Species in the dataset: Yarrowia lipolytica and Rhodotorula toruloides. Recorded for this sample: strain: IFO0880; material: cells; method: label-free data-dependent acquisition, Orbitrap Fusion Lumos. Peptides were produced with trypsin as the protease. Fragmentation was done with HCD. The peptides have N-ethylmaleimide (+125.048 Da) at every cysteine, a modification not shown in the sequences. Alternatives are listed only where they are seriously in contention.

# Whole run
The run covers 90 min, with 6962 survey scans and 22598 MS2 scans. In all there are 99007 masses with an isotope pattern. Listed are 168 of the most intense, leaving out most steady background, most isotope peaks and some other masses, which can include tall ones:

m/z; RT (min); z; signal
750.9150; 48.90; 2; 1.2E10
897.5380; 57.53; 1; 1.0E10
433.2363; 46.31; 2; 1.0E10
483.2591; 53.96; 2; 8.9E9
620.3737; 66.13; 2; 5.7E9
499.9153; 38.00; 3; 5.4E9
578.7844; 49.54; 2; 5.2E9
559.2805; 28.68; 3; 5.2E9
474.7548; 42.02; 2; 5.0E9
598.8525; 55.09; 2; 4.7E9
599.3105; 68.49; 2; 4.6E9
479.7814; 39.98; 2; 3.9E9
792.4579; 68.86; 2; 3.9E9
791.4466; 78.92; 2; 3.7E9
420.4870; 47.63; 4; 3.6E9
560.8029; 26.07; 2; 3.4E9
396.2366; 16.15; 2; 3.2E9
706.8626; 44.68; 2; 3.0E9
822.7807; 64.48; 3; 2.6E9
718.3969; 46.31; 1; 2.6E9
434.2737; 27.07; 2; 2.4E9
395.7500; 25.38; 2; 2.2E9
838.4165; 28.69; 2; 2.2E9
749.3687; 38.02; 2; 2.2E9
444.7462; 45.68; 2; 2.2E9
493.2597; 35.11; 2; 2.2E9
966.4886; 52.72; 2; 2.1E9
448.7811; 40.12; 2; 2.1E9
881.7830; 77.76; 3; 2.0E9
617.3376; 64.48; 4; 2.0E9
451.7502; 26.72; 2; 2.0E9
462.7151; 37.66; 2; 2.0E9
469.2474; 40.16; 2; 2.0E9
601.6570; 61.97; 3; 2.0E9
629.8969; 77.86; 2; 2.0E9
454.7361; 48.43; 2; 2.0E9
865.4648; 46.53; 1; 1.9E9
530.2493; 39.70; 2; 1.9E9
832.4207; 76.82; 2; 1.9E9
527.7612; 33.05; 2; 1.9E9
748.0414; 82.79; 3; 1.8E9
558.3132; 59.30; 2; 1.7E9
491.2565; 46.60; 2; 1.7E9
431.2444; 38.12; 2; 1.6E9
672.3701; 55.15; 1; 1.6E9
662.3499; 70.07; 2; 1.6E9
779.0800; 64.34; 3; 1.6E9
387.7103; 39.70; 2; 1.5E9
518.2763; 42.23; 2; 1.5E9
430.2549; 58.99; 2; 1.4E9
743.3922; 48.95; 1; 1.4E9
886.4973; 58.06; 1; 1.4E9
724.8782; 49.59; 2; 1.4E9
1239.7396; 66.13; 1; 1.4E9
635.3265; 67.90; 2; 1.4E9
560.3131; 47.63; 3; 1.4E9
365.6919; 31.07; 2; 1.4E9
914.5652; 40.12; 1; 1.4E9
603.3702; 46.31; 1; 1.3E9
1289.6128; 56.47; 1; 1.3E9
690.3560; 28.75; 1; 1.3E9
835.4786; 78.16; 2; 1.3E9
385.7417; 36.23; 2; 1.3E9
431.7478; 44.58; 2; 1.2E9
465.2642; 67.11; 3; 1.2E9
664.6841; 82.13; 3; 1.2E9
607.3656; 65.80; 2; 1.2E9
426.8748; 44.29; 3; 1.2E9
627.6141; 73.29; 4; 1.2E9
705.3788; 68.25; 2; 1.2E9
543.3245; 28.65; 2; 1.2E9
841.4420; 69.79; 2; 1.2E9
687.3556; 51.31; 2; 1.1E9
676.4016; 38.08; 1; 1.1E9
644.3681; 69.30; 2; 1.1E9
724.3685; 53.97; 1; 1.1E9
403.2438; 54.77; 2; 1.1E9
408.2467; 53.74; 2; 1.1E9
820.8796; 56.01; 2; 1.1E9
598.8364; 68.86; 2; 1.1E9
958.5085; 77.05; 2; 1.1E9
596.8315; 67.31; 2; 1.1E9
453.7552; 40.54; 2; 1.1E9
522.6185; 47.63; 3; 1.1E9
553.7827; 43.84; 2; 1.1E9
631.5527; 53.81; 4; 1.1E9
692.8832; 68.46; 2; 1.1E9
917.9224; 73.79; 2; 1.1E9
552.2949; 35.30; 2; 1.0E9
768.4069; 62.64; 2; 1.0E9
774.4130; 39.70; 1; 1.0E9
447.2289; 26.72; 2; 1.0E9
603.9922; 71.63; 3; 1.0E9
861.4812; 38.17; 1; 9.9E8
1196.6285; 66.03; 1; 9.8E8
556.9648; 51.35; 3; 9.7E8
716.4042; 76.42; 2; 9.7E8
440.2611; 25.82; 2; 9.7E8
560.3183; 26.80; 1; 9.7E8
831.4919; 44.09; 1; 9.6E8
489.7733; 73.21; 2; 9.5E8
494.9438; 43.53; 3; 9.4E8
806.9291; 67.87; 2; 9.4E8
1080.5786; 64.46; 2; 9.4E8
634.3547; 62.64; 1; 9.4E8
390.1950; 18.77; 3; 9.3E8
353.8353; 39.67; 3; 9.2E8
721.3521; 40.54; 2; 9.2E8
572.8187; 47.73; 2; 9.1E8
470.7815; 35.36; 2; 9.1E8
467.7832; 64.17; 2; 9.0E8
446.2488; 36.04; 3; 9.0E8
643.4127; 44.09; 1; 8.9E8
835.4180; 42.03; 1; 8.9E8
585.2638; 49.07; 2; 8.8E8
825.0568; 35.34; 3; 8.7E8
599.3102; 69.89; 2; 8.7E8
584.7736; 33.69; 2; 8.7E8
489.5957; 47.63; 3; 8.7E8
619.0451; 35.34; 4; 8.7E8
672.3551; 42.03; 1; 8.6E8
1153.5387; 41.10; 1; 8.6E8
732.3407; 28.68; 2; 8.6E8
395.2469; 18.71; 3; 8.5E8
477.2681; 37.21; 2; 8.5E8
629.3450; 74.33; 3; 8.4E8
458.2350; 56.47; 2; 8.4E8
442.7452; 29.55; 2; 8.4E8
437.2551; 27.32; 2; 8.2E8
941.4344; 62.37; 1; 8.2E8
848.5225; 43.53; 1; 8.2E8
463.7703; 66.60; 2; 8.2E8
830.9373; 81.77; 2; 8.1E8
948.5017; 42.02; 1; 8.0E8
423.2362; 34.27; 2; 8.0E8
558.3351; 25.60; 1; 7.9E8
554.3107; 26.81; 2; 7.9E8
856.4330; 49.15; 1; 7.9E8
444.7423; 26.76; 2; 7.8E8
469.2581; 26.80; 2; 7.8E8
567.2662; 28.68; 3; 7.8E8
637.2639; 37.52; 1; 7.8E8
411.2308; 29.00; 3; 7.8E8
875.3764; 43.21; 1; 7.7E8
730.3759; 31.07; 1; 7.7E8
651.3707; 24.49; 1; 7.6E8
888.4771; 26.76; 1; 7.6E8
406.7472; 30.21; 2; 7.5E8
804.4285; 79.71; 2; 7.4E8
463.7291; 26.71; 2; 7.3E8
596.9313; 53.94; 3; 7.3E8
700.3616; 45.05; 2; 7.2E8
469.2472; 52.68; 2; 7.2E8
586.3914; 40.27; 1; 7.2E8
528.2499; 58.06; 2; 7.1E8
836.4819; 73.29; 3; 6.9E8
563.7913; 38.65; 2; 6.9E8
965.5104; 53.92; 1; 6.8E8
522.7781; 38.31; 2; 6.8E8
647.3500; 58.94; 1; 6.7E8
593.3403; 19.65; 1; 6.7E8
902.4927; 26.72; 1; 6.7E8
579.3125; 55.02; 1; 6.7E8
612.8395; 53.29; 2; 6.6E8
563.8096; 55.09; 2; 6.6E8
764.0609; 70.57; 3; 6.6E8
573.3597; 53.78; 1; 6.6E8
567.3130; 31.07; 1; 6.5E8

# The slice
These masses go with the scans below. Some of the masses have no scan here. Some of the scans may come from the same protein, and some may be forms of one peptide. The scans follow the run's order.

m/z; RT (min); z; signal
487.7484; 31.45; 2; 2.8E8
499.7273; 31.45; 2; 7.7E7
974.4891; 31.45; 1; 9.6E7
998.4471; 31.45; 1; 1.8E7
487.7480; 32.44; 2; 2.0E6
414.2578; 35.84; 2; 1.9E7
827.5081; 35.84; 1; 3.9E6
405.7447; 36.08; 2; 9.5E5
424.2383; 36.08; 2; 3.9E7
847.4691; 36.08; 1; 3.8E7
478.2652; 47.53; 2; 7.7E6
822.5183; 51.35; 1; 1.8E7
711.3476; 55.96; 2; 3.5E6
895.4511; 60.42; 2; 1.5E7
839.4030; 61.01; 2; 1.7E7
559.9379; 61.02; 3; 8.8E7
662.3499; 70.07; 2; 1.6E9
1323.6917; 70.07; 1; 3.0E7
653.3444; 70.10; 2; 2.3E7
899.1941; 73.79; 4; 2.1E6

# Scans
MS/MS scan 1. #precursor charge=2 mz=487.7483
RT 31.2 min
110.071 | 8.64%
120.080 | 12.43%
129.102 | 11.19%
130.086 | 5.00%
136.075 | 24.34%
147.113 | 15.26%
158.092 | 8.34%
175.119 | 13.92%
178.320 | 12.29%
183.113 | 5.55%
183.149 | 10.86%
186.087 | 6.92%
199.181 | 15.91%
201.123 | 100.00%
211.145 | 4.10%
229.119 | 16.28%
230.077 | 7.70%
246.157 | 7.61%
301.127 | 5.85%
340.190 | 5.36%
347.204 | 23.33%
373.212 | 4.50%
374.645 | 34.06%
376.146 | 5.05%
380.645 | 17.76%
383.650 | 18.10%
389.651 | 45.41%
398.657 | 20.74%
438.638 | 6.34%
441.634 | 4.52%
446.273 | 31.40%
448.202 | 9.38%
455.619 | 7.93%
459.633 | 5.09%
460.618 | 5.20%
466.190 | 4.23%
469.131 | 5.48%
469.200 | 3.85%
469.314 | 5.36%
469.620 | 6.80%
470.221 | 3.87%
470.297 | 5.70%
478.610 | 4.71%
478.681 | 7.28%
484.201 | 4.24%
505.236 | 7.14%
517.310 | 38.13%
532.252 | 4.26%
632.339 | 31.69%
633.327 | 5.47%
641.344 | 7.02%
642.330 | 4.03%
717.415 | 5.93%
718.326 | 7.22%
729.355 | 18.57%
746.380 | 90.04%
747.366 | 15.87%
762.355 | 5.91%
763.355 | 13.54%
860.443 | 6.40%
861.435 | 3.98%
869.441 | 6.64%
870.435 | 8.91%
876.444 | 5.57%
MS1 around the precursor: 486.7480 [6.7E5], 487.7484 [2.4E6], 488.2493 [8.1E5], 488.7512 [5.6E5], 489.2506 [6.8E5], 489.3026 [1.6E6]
Interpreted peaks:
  175.119 y1
  246.157 y2
  347.204 y3
  446.273 y4
  517.310 y5
  632.339 y6
  746.380 y7
  229.119 b2
  158.092 y1-NH3
  201.123 a2
  230.077 int(ND)
Proposed peptide: DLNDAVTAR [99%]

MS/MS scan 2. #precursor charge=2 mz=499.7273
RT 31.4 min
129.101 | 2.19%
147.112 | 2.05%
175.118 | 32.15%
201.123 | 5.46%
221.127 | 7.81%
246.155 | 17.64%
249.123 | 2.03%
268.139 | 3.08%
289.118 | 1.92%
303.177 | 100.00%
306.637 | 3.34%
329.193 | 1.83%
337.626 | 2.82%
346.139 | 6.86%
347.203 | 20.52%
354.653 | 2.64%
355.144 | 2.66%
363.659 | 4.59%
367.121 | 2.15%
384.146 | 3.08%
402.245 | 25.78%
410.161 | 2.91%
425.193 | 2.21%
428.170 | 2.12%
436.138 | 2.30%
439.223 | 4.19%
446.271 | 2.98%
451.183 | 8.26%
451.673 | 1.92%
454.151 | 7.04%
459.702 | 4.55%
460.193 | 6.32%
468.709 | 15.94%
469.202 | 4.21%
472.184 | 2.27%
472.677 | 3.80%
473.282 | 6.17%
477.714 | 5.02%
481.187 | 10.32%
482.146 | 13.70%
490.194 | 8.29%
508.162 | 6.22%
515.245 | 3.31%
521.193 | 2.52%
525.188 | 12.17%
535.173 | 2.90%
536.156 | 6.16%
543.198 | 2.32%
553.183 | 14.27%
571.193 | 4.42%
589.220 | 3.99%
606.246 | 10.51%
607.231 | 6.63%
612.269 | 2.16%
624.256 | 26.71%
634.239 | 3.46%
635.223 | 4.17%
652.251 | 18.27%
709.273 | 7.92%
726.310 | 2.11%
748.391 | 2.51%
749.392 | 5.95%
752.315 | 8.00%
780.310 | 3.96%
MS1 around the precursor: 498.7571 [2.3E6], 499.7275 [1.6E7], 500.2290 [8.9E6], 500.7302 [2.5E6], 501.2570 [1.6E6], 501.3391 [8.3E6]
Compared with scan 1, the neutral mass is about 23.96 Da heavier. Recurring here: scan 1's y1, y2, y3 and y4.
Interpreted peaks:
  175.118 y1
  246.155 y2
  347.203 y3
  446.271 y4
  367.121 b3
  482.146 b4
  553.183 b5
  652.251 b6
  329.193 y3-H2O
  535.173 b5-H2O
  536.156 b5-NH3
  634.239 b6-H2O
  635.223 b6-NH3
  454.151 a4
  525.188 a5
  624.256 a6
Proposed peptide: DLNDAVTAR, carrying an aluminium ion in place of three protons (+23.958 Da) at an undetermined site [90%]

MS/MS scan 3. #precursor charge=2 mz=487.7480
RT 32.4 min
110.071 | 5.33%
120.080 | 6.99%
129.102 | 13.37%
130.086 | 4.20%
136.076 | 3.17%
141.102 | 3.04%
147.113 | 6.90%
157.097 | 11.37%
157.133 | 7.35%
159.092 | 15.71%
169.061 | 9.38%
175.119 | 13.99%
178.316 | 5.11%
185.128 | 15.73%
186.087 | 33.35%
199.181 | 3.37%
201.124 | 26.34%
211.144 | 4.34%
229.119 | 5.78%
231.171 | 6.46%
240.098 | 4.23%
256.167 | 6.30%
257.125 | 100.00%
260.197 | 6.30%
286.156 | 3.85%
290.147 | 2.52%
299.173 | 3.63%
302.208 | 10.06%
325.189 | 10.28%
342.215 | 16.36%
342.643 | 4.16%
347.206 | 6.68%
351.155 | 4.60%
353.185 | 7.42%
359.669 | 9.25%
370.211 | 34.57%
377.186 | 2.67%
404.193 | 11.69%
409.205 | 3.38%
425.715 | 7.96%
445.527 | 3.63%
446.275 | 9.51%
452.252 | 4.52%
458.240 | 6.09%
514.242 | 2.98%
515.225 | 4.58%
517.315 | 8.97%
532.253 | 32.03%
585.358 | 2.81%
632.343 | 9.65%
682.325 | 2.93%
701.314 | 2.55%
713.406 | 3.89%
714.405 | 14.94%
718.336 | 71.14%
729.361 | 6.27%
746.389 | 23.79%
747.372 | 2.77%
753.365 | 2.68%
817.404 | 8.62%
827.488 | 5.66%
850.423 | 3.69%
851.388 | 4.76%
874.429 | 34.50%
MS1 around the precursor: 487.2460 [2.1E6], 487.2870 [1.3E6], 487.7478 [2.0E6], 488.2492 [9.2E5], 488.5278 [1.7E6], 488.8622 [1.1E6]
The same precursor as scan 1. The peaks in common include scan 1's b2, y1, y3, y4, y5, y6 and y7.
Interpreted peaks:
  175.119 y1
  347.206 y3
  446.275 y4
  517.315 y5
  632.343 y6
  746.389 y7
  229.119 b2
  729.361 y7-NH3
  201.124 a2
Proposed peptide: DLNDAVTAR [99%]

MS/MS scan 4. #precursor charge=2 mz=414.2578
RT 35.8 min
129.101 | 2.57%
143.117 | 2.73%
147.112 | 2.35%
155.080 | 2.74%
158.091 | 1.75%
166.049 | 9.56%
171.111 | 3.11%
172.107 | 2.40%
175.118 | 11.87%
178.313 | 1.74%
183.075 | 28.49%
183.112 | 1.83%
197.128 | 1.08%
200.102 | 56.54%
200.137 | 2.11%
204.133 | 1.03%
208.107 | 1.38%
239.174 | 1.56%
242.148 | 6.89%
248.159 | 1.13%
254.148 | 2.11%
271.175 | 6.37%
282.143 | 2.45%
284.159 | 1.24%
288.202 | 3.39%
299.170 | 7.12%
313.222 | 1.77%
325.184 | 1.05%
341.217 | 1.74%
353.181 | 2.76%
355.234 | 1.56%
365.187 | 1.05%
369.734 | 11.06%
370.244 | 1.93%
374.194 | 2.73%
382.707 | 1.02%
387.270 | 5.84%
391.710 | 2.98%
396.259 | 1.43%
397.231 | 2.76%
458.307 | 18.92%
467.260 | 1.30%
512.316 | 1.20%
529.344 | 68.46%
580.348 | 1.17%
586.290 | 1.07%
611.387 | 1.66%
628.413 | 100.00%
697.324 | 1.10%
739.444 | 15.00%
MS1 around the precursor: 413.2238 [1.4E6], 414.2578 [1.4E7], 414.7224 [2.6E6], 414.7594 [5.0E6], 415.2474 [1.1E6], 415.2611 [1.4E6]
Interpreted peaks:
  175.118 y1
  288.202 y2
  387.270 y3
  458.307 y4
  529.344 y5
  628.413 y6
  200.102 b2
  299.170 b3
  158.091 y1-NH3
  370.244 y3-NH3
  512.316 y5-NH3
  611.387 y6-NH3
  739.444 y7-NH3
  183.075 b2-NH3
  282.143 b3-NH3
  353.181 b4-NH3
  172.107 a2
  271.175 a3
  143.117 int(VA-CO)
  171.111 int(VA)
  242.148 int(VAA)
  341.217 int(VAAV)
  355.234 int(AAVL)
Proposed peptide: AQVAAVLR [99%]

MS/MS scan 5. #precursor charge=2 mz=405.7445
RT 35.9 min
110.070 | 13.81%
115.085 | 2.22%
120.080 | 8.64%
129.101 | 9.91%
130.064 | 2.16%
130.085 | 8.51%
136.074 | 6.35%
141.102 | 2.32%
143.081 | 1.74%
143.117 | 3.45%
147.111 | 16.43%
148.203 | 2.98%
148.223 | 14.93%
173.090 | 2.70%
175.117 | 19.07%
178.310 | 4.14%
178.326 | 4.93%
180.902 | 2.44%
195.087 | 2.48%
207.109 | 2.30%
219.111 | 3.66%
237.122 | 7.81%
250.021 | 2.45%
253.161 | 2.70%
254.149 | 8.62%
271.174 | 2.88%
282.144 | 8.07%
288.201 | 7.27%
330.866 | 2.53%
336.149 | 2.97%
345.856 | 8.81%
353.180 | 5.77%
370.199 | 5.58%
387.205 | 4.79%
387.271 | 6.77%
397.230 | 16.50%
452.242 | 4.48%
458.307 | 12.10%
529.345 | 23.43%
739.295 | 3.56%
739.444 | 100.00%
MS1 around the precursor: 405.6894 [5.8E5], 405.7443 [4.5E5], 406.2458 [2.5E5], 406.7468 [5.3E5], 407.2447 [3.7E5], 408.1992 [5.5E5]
Relative to scan 4, the neutral mass is about 17.03 Da lighter. Recurring here: that scan's y1, y2, y3, y4 and y5. Shifted by that mass: that scan's b3 to 282.144.
Interpreted peaks:
  175.117 y1
  288.201 y2
  387.271 y3
  458.307 y4
  529.345 y5
  739.444 y7
  282.144 b3
  353.180 b4
  271.174 y2-NH3
  254.149 a3
  397.230 parent-NH3 2+
  115.085 int(AA-CO)
  143.081 int(AA)
Proposed peptide: AQ(-nh3)VAAVLR [70%]; or something unlisted [30%]

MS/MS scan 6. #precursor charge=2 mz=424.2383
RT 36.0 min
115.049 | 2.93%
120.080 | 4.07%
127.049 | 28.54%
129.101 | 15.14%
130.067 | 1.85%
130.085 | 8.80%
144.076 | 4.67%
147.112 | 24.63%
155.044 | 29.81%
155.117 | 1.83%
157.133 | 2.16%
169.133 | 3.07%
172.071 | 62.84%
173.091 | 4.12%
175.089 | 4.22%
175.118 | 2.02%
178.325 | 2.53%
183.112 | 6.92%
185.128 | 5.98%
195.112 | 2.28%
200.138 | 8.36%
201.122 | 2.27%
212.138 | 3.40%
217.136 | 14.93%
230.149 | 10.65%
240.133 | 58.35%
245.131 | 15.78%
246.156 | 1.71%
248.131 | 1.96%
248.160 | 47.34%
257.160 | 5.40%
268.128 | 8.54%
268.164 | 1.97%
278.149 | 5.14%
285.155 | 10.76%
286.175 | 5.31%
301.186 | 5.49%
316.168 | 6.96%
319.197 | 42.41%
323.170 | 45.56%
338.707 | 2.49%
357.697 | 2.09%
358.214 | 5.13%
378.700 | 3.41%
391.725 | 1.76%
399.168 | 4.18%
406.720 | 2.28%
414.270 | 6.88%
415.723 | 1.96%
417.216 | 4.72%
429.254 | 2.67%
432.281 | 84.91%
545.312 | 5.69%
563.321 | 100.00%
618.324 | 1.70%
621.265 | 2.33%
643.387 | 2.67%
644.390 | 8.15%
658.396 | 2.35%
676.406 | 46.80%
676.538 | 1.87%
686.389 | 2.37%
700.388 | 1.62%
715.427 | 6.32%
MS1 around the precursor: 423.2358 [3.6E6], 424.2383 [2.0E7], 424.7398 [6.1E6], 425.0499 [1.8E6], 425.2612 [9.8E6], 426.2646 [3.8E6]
Interpreted peaks:
  147.112 y1
  248.160 y2
  319.197 y3
  432.281 y4
  563.321 y5
  676.406 y6
  338.707 y6 2+
  172.071 b2
  285.155 b3
  129.101 y1-H2O
  130.085 y1-NH3
  230.149 y2-H2O
  301.186 y3-H2O
  414.270 y4-H2O
  545.312 y5-H2O
  658.396 y6-H2O
  155.044 b2-NH3
  268.128 b3-NH3
  399.168 b4-NH3
  144.076 a2
  257.160 a3
  415.723 parent-NH3 2+
  157.133 int(LA-CO)
  173.091 int(AT)
  185.128 int(LA)
  217.136 int(IM-CO)
  245.131 int(IM)
  268.164 int(LAT-H2O)
  286.175 int(LAT)
  316.168 int(MLA)
  358.214 int(IML)
  417.216 int(MLAT)
  429.254 int(IMLA)
Proposed peptide: GNIMLATK [99%]

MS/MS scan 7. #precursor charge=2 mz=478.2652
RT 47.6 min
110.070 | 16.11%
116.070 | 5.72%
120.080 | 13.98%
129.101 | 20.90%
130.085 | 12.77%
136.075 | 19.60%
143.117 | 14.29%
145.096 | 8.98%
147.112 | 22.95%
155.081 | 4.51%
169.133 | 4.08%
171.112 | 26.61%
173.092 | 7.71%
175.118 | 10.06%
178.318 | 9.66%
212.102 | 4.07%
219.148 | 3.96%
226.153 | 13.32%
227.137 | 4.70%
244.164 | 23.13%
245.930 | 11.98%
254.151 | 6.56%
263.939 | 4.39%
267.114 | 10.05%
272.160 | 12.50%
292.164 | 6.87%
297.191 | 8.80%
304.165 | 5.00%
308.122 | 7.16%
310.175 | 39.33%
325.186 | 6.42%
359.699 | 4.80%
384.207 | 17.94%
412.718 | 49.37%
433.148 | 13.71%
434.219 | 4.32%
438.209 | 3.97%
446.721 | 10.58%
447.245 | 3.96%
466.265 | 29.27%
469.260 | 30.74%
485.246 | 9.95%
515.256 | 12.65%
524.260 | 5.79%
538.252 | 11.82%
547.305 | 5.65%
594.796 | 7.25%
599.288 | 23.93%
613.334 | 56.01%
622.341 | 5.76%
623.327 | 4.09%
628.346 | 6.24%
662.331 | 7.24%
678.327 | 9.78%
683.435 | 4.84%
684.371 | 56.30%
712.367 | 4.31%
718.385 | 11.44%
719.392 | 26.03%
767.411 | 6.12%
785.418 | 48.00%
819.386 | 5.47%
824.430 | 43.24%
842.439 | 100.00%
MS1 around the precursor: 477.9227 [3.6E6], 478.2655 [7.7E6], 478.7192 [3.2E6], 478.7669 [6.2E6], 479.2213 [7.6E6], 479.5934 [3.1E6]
Interpreted peaks:
  147.112 y1
  310.175 y2
  466.265 y4
  613.334 y5
  684.371 y6
  785.418 y7
  842.439 y8
  171.112 b2
  272.160 b3
  129.101 y1-H2O
  130.085 y1-NH3
  292.164 y2-H2O
  767.411 y7-H2O
  384.207 y7-H2O 2+
  824.430 y8-H2O
  412.718 y8-H2O 2+
  254.151 b3-H2O
  325.186 b4-H2O
  628.346 b7-H2O
  143.117 a2
  244.164 a3
  469.260 parent-H2O 2+
  145.096 int(TA-CO)
  155.081 int(TA-H2O)
  173.092 int(TA)
  304.165 int(FGV)
  120.080 F immonium
  136.075 Y immonium
Proposed peptide: LGTAFGVYK [99%]

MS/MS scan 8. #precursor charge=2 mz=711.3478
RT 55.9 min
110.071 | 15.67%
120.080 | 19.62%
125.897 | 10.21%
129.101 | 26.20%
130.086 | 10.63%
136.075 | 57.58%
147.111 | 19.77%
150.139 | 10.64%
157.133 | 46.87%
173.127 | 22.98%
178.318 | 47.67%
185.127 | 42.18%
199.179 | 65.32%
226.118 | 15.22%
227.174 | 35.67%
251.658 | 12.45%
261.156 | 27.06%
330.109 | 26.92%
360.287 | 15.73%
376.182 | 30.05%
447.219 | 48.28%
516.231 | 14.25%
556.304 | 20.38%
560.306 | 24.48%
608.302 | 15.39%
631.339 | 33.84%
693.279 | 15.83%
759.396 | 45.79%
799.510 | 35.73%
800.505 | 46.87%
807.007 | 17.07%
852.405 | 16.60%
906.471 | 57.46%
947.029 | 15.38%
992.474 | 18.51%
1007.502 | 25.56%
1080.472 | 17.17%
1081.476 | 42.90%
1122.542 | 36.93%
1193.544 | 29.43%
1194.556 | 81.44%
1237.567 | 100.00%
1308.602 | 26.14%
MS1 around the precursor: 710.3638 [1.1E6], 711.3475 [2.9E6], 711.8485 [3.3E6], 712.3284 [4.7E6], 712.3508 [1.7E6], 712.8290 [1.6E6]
Interpreted peaks:
  147.111 y1
  261.156 y2
  376.182 y3
  447.219 y4
  560.306 y5
  631.339 y6
  759.396 y7
  906.471 y8
  1007.502 y9
  1122.542 y10
  1237.567 y11
  1308.602 y12
  185.127 b2
  516.231 b5
  129.101 y1-H2O
  130.086 y1-NH3
  157.133 a2
  120.080 F immonium
Proposed peptide: LADDTFQALADNK [99%]

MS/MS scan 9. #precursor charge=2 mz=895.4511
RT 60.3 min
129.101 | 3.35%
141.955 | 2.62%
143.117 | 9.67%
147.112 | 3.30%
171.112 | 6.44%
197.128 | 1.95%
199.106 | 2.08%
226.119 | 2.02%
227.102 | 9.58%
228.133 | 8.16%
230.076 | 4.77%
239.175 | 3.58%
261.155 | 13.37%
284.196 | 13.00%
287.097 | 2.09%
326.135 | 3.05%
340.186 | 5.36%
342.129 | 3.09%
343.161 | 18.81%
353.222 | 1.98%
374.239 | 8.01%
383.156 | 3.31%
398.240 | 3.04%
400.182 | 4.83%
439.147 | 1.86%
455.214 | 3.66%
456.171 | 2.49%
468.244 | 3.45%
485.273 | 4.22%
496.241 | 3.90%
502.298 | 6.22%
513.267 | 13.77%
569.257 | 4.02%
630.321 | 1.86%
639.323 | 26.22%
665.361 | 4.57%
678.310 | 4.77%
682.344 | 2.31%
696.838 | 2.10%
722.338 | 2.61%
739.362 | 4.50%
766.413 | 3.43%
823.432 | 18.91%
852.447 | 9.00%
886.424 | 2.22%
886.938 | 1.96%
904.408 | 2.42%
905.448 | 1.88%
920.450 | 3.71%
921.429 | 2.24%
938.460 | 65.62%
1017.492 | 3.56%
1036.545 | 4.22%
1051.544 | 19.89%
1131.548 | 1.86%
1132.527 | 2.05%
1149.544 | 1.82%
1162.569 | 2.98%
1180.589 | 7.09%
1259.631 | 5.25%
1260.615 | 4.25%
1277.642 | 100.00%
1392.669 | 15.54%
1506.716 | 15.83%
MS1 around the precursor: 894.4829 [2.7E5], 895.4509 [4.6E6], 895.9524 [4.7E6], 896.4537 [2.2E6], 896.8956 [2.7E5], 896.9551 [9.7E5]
Interpreted peaks:
  147.112 y1
  261.155 y2
  374.239 y3
  502.298 y4
  665.361 y5
  766.413 y6
  823.432 y7
  938.460 y8
  1051.544 y9
  1180.589 y10
  1277.642 y11
  639.323 y11 2+
  1392.669 y12
  696.838 y12 2+
  1506.716 y13
  171.112 b2
  284.196 b3
  398.240 b4
  513.267 b5
  739.362 b7
  852.447 b8
  129.101 y1-H2O
  485.273 y4-NH3
  920.450 y8-H2O
  921.429 y8-NH3
  1162.569 y10-H2O
  1259.631 y11-H2O
  1260.615 y11-NH3
  630.321 y11-H2O 2+
  496.241 b5-NH3
  722.338 b7-NH3
  143.117 a2
  886.938 parent-NH3 2+
  199.106 int(PE-CO)
  227.102 int(PE)
  228.133 int(IN)
  230.076 int(ND)
  340.186 int(PEI)
  342.129 int(DPE)
  343.161 int(IND)
  455.214 int(DPEI)
  456.171 int(NDPE)
Proposed peptide: GLINDPEIN(deam)GTYQINK [99%]

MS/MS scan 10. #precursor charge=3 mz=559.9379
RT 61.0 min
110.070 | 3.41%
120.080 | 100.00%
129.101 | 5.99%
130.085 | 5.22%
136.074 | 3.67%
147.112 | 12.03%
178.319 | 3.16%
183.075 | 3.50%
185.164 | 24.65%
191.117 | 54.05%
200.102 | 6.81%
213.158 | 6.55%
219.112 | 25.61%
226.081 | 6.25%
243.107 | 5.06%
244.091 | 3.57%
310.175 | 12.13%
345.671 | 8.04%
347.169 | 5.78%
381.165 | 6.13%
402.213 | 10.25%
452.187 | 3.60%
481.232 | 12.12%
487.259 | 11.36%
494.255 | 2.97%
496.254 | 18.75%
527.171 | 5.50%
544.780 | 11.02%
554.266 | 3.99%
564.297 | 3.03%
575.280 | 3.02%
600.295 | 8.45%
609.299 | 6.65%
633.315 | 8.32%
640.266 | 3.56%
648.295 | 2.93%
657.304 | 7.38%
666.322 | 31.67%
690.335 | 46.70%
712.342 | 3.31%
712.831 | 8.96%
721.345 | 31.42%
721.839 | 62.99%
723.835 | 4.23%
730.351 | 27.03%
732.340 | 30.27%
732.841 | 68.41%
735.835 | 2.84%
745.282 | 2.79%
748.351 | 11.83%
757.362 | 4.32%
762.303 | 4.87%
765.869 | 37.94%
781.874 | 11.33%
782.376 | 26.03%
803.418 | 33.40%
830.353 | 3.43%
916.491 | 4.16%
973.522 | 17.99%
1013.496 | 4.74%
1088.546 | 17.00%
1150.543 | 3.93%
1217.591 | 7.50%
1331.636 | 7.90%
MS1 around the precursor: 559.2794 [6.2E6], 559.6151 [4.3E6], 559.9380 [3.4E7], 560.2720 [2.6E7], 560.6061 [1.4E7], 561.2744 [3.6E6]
Interpreted peaks:
  147.112 y1
  310.175 y2
  496.254 y3
  633.315 y4
  690.335 y5
  345.671 y5 2+
  803.418 y6
  402.213 y6 2+
  973.522 y8
  1088.546 y9
  544.780 y9 2+
  1217.591 y10
  609.299 y10 2+
  1331.636 y11
  666.322 y11 2+
  730.351 y12 2+
  765.869 y13 2+
  219.112 b2
  347.169 b3
  762.303 b7
  129.101 y1-H2O
  130.085 y1-NH3
  600.295 y10-H2O 2+
  721.345 y12-H2O 2+
  721.839 y12-NH3 2+
  757.362 y13-NH3 2+
  745.282 b7-NH3
  191.117 a2
  554.266 parent-NH3 3+
  200.102 int(AQ)
  226.081 int(NE-H2O)
  243.107 int(QN)
  244.091 int(NE)
  381.165 int(GHW)
  110.070 H immonium
  120.080 F immonium
  136.074 Y immonium
Proposed peptide: FAQNEDGLLGHWYK [99%]

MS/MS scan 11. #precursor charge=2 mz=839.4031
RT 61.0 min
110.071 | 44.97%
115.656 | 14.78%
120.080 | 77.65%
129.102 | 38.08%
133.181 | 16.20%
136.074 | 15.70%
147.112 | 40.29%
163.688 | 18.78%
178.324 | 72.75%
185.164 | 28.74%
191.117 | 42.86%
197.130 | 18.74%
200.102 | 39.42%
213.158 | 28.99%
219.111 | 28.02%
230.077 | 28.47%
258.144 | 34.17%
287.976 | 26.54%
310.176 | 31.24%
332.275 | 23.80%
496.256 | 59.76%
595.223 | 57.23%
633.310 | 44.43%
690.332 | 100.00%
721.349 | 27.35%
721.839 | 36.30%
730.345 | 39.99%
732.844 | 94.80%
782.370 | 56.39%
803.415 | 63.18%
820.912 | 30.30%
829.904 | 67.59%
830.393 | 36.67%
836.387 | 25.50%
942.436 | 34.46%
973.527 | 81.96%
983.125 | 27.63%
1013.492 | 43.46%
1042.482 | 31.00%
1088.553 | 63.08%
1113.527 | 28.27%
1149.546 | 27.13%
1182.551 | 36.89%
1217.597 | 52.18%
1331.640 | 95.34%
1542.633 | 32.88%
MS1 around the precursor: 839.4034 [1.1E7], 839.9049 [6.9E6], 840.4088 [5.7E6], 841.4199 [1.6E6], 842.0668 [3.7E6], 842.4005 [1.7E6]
Same neutral mass as scan 10, at another charge and at about the same time. The peaks in common include scan 10's y4, y5, y6, y8, y9, y10, y11 and y12 2+.
Interpreted peaks:
  147.112 y1
  310.176 y2
  496.256 y3
  633.310 y4
  690.332 y5
  803.415 y6
  973.527 y8
  1088.553 y9
  1217.597 y10
  1331.640 y11
  730.345 y12 2+
  219.111 b2
  1182.551 b11
  129.102 y1-H2O
  721.349 y12-H2O 2+
  721.839 y12-NH3 2+
  191.117 a2
  830.393 parent-H2O 2+
  200.102 int(AQ)
  110.071 H immonium
  120.080 F immonium
  136.074 Y immonium
Proposed peptide: FAQNEDGLLGHWYK [99%]

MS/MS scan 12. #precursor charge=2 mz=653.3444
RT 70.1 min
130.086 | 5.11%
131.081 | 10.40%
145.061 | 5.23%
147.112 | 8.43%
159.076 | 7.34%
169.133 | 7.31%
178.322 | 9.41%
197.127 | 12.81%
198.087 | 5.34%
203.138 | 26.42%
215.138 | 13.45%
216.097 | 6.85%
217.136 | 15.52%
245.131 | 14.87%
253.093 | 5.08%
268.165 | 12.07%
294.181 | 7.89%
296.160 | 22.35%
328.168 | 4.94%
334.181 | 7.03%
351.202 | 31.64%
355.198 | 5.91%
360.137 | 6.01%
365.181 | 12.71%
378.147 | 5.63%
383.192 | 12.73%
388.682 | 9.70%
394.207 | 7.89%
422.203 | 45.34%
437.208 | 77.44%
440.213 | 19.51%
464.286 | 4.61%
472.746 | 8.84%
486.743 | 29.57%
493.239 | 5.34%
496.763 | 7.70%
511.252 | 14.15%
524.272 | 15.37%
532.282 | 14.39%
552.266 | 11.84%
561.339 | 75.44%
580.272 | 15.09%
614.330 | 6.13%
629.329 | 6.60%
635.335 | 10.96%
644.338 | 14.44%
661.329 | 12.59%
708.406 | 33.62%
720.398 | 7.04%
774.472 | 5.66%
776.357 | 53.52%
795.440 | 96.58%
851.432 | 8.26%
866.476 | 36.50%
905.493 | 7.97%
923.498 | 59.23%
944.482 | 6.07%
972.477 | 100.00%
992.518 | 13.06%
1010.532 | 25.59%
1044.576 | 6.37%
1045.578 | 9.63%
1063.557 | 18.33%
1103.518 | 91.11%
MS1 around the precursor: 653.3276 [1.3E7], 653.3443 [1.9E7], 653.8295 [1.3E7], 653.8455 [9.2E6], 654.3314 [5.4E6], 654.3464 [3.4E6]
Interpreted peaks:
  147.112 y1
  294.181 y2
  351.202 y3
  464.286 y4
  561.339 y5
  708.406 y6
  795.440 y7
  866.476 y8
  923.498 y9
  992.518 y10
  496.763 y10 2+
  1063.557 y11
  532.282 y11 2+
  383.192 b4
  440.213 b5
  511.252 b6
  130.086 y1-NH3
  905.493 y9-H2O
  296.160 b3-H2O
  365.181 b4-H2O
  422.203 b5-H2O
  493.239 b6-H2O
  580.272 b7-H2O
  215.138 a2
  355.198 a4
  644.338 parent-H2O 2+
  131.081 int(AS-CO)
  159.076 int(AS)
  198.087 int(AS(-h2o)G)
  216.097 int(GAS)
  268.165 int(PIG)
Proposed peptide: ELAS(-h2o)GASFPIGFK [85%]; or something unlisted [15%]

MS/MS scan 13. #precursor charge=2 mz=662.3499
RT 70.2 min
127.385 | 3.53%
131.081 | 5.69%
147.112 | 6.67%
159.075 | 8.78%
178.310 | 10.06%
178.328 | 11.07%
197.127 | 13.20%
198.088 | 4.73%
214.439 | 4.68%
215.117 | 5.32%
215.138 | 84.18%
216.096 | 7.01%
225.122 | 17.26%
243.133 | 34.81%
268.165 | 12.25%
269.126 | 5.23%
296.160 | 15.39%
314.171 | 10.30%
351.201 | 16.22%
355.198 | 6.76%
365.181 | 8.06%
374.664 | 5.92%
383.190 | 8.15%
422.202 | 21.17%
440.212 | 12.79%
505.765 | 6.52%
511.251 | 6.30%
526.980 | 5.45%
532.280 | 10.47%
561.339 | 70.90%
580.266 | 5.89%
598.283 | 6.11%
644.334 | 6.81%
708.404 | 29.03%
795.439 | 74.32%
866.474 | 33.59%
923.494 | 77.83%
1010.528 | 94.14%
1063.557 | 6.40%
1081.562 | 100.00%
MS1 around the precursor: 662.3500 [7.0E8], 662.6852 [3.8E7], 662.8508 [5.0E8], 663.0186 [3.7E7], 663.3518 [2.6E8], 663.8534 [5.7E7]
Compared with scan 12, this peptide measures about 18.01 Da heavier. Shared peaks include scan 12's y1, y3, y5, y6, y7, y8 and y9. Moved by the same mass, divided by the ion's charge: that scan's y10 to 1010.528, y10 2+ to 505.765, y11 to 1081.562.
Interpreted peaks:
  147.112 y1
  351.201 y3
  561.339 y5
  708.404 y6
  795.439 y7
  866.474 y8
  923.494 y9
  1010.528 y10
  505.765 y10 2+
  1081.562 y11
  243.133 b2
  314.171 b3
  1063.557 y11-H2O
  532.280 y11-H2O 2+
  225.122 b2-H2O
  296.160 b3-H2O
  383.190 b4-H2O
  440.212 b5-H2O
  511.251 b6-H2O
  598.283 b7-H2O
  215.138 a2
  131.081 int(AS-CO)
  159.075 int(AS)
  198.088 int(ASG-H2O)
  216.096 int(ASG)
  268.165 int(PIG)
Proposed peptide: ELASGASFPIGFK [99%]

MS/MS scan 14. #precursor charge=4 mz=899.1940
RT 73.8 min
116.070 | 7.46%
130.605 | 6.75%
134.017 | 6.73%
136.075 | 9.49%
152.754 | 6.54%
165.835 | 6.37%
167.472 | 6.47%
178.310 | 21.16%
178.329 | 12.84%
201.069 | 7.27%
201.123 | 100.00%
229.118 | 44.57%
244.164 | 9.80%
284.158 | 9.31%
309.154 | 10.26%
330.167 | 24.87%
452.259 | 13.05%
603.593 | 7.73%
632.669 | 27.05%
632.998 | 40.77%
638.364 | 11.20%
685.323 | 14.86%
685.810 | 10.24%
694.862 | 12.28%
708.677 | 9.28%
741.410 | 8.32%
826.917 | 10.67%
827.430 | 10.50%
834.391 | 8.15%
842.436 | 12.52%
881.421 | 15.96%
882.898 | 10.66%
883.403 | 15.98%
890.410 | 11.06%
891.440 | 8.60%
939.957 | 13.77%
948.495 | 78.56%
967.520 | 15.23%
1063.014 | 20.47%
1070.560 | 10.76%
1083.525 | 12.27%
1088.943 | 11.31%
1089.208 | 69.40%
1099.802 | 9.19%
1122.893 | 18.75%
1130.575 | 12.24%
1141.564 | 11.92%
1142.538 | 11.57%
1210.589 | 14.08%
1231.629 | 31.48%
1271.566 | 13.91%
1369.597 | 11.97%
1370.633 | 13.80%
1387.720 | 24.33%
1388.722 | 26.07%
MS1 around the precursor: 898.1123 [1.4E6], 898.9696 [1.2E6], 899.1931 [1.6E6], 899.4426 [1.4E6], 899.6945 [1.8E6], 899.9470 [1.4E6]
Interpreted peaks:
  244.164 y2
  452.259 y4
  638.364 y6
  967.520 y9
  1130.575 y10
  1231.629 y11
  1387.720 y13
  948.495 y18 2+
  632.669 y18 3+
  708.677 y19 3+
  229.118 b2
  330.167 b3
  1070.560 b9
  842.436 y16-H2O 2+
  891.440 y17-NH3 2+
  201.123 a2
  309.154 int(PPN)
  136.075 Y immonium
  632.998 y18 3+ M+1
  1388.722 y13 M+1
Proposed peptide: DITPNYRPLPSSECPPNSIGVTYDTLSVHAPK [90%]

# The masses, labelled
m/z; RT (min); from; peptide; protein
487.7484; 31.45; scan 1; DLNDAVTAR; Phospho-2-dehydro-3-deoxyheptonate aldolase (A0A061BNH9)
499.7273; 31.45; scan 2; DLNDAVTAR + an aluminium ion in place of three protons (+23.958 Da) (site open); Phospho-2-dehydro-3-deoxyheptonate aldolase (A0A061BNH9)
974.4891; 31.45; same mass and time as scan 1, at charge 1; DLNDAVTAR; Phospho-2-dehydro-3-deoxyheptonate aldolase (A0A061BNH9)
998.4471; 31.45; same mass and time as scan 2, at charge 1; DLNDAVTAR + an aluminium ion in place of three protons (+23.958 Da) (site open); Phospho-2-dehydro-3-deoxyheptonate aldolase (A0A061BNH9)
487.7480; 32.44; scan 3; DLNDAVTAR; Phospho-2-dehydro-3-deoxyheptonate aldolase (A0A061BNH9)
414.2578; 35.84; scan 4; AQVAAVLR; Phospho-2-dehydro-3-deoxyheptonate aldolase (A0A061BNH9)
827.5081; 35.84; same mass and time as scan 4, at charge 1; AQVAAVLR; Phospho-2-dehydro-3-deoxyheptonate aldolase (A0A061BNH9)
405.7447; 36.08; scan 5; AQ(-nh3)VAAVLR (uncertain); Phospho-2-dehydro-3-deoxyheptonate aldolase (A0A061BNH9), if the peptide is right
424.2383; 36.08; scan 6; GNIMLATK; SCP2 sterol-binding domain containing protein (A0A511KER3)
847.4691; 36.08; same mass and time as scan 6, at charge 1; GNIMLATK; SCP2 sterol-binding domain containing protein (A0A511KER3)
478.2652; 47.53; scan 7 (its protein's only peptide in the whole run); LGTAFGVYK; Lysosomal dipeptide transporter MFSD1 (A0A0K3CS72) (rests on one peptide)
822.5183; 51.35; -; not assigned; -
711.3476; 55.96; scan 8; LADDTFQALADNK; SCP2 sterol-binding domain containing protein (A0A511KER3)
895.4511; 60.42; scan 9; GLINDPEIN(deam)GTYQINK; Phospho-2-dehydro-3-deoxyheptonate aldolase (A0A061BNH9)
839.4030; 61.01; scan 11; FAQNEDGLLGHWYK; BY PROTMAP: gi|342321546|gb|EGU13479.1| D-amino-acid oxidase [Rhodotorula glutinis ATCC 204091] (A0A0K3CHW6)
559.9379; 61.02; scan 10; FAQNEDGLLGHWYK; BY PROTMAP: gi|342321546|gb|EGU13479.1| D-amino-acid oxidase [Rhodotorula glutinis ATCC 204091] (A0A0K3CHW6)
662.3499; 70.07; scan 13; ELASGASFPIGFK; Phospho-2-dehydro-3-deoxyheptonate aldolase (A0A061BNH9)
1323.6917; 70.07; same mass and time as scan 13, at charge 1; ELASGASFPIGFK; Phospho-2-dehydro-3-deoxyheptonate aldolase (A0A061BNH9)
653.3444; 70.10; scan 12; ELAS(-h2o)GASFPIGFK; Phospho-2-dehydro-3-deoxyheptonate aldolase (A0A061BNH9)
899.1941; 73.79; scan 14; DITPNYRPLPSSECPPNSIGVTYDTLSVHAPK; BY PROTMAP: gi|342321546|gb|EGU13479.1| D-amino-acid oxidase [Rhodotorula glutinis ATCC 204091] (A0A0K3CHW6)

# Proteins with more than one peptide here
- Scans 1, 2, 3, 4, 9, 12 and 13: 4 peptides of Phospho-2-dehydro-3-deoxyheptonate aldolase (RHTO0S_19e00166g, A0A061BNH9). These scans cover residues 54-61, 118-133, 186-198 and 359-367 of its 371 residues. Scan 5 may belong here too.
- Scans 6 and 8: 2 peptides of SCP2 sterol-binding domain containing protein (Rt10032_c06g2874, A0A511KER3). These scans cover residues 79-91 and 107-114 of its 126 residues.
- Scans 10, 11 and 14: 2 peptides of BY PROTMAP: gi|342321546|gb|EGU13479.1| D-amino-acid oxidase [Rhodotorula glutinis ATCC 204091] (FGENESH: predicted gene_8.264, A0A0K3CHW6). These scans cover residues 132-177 of its 748 residues.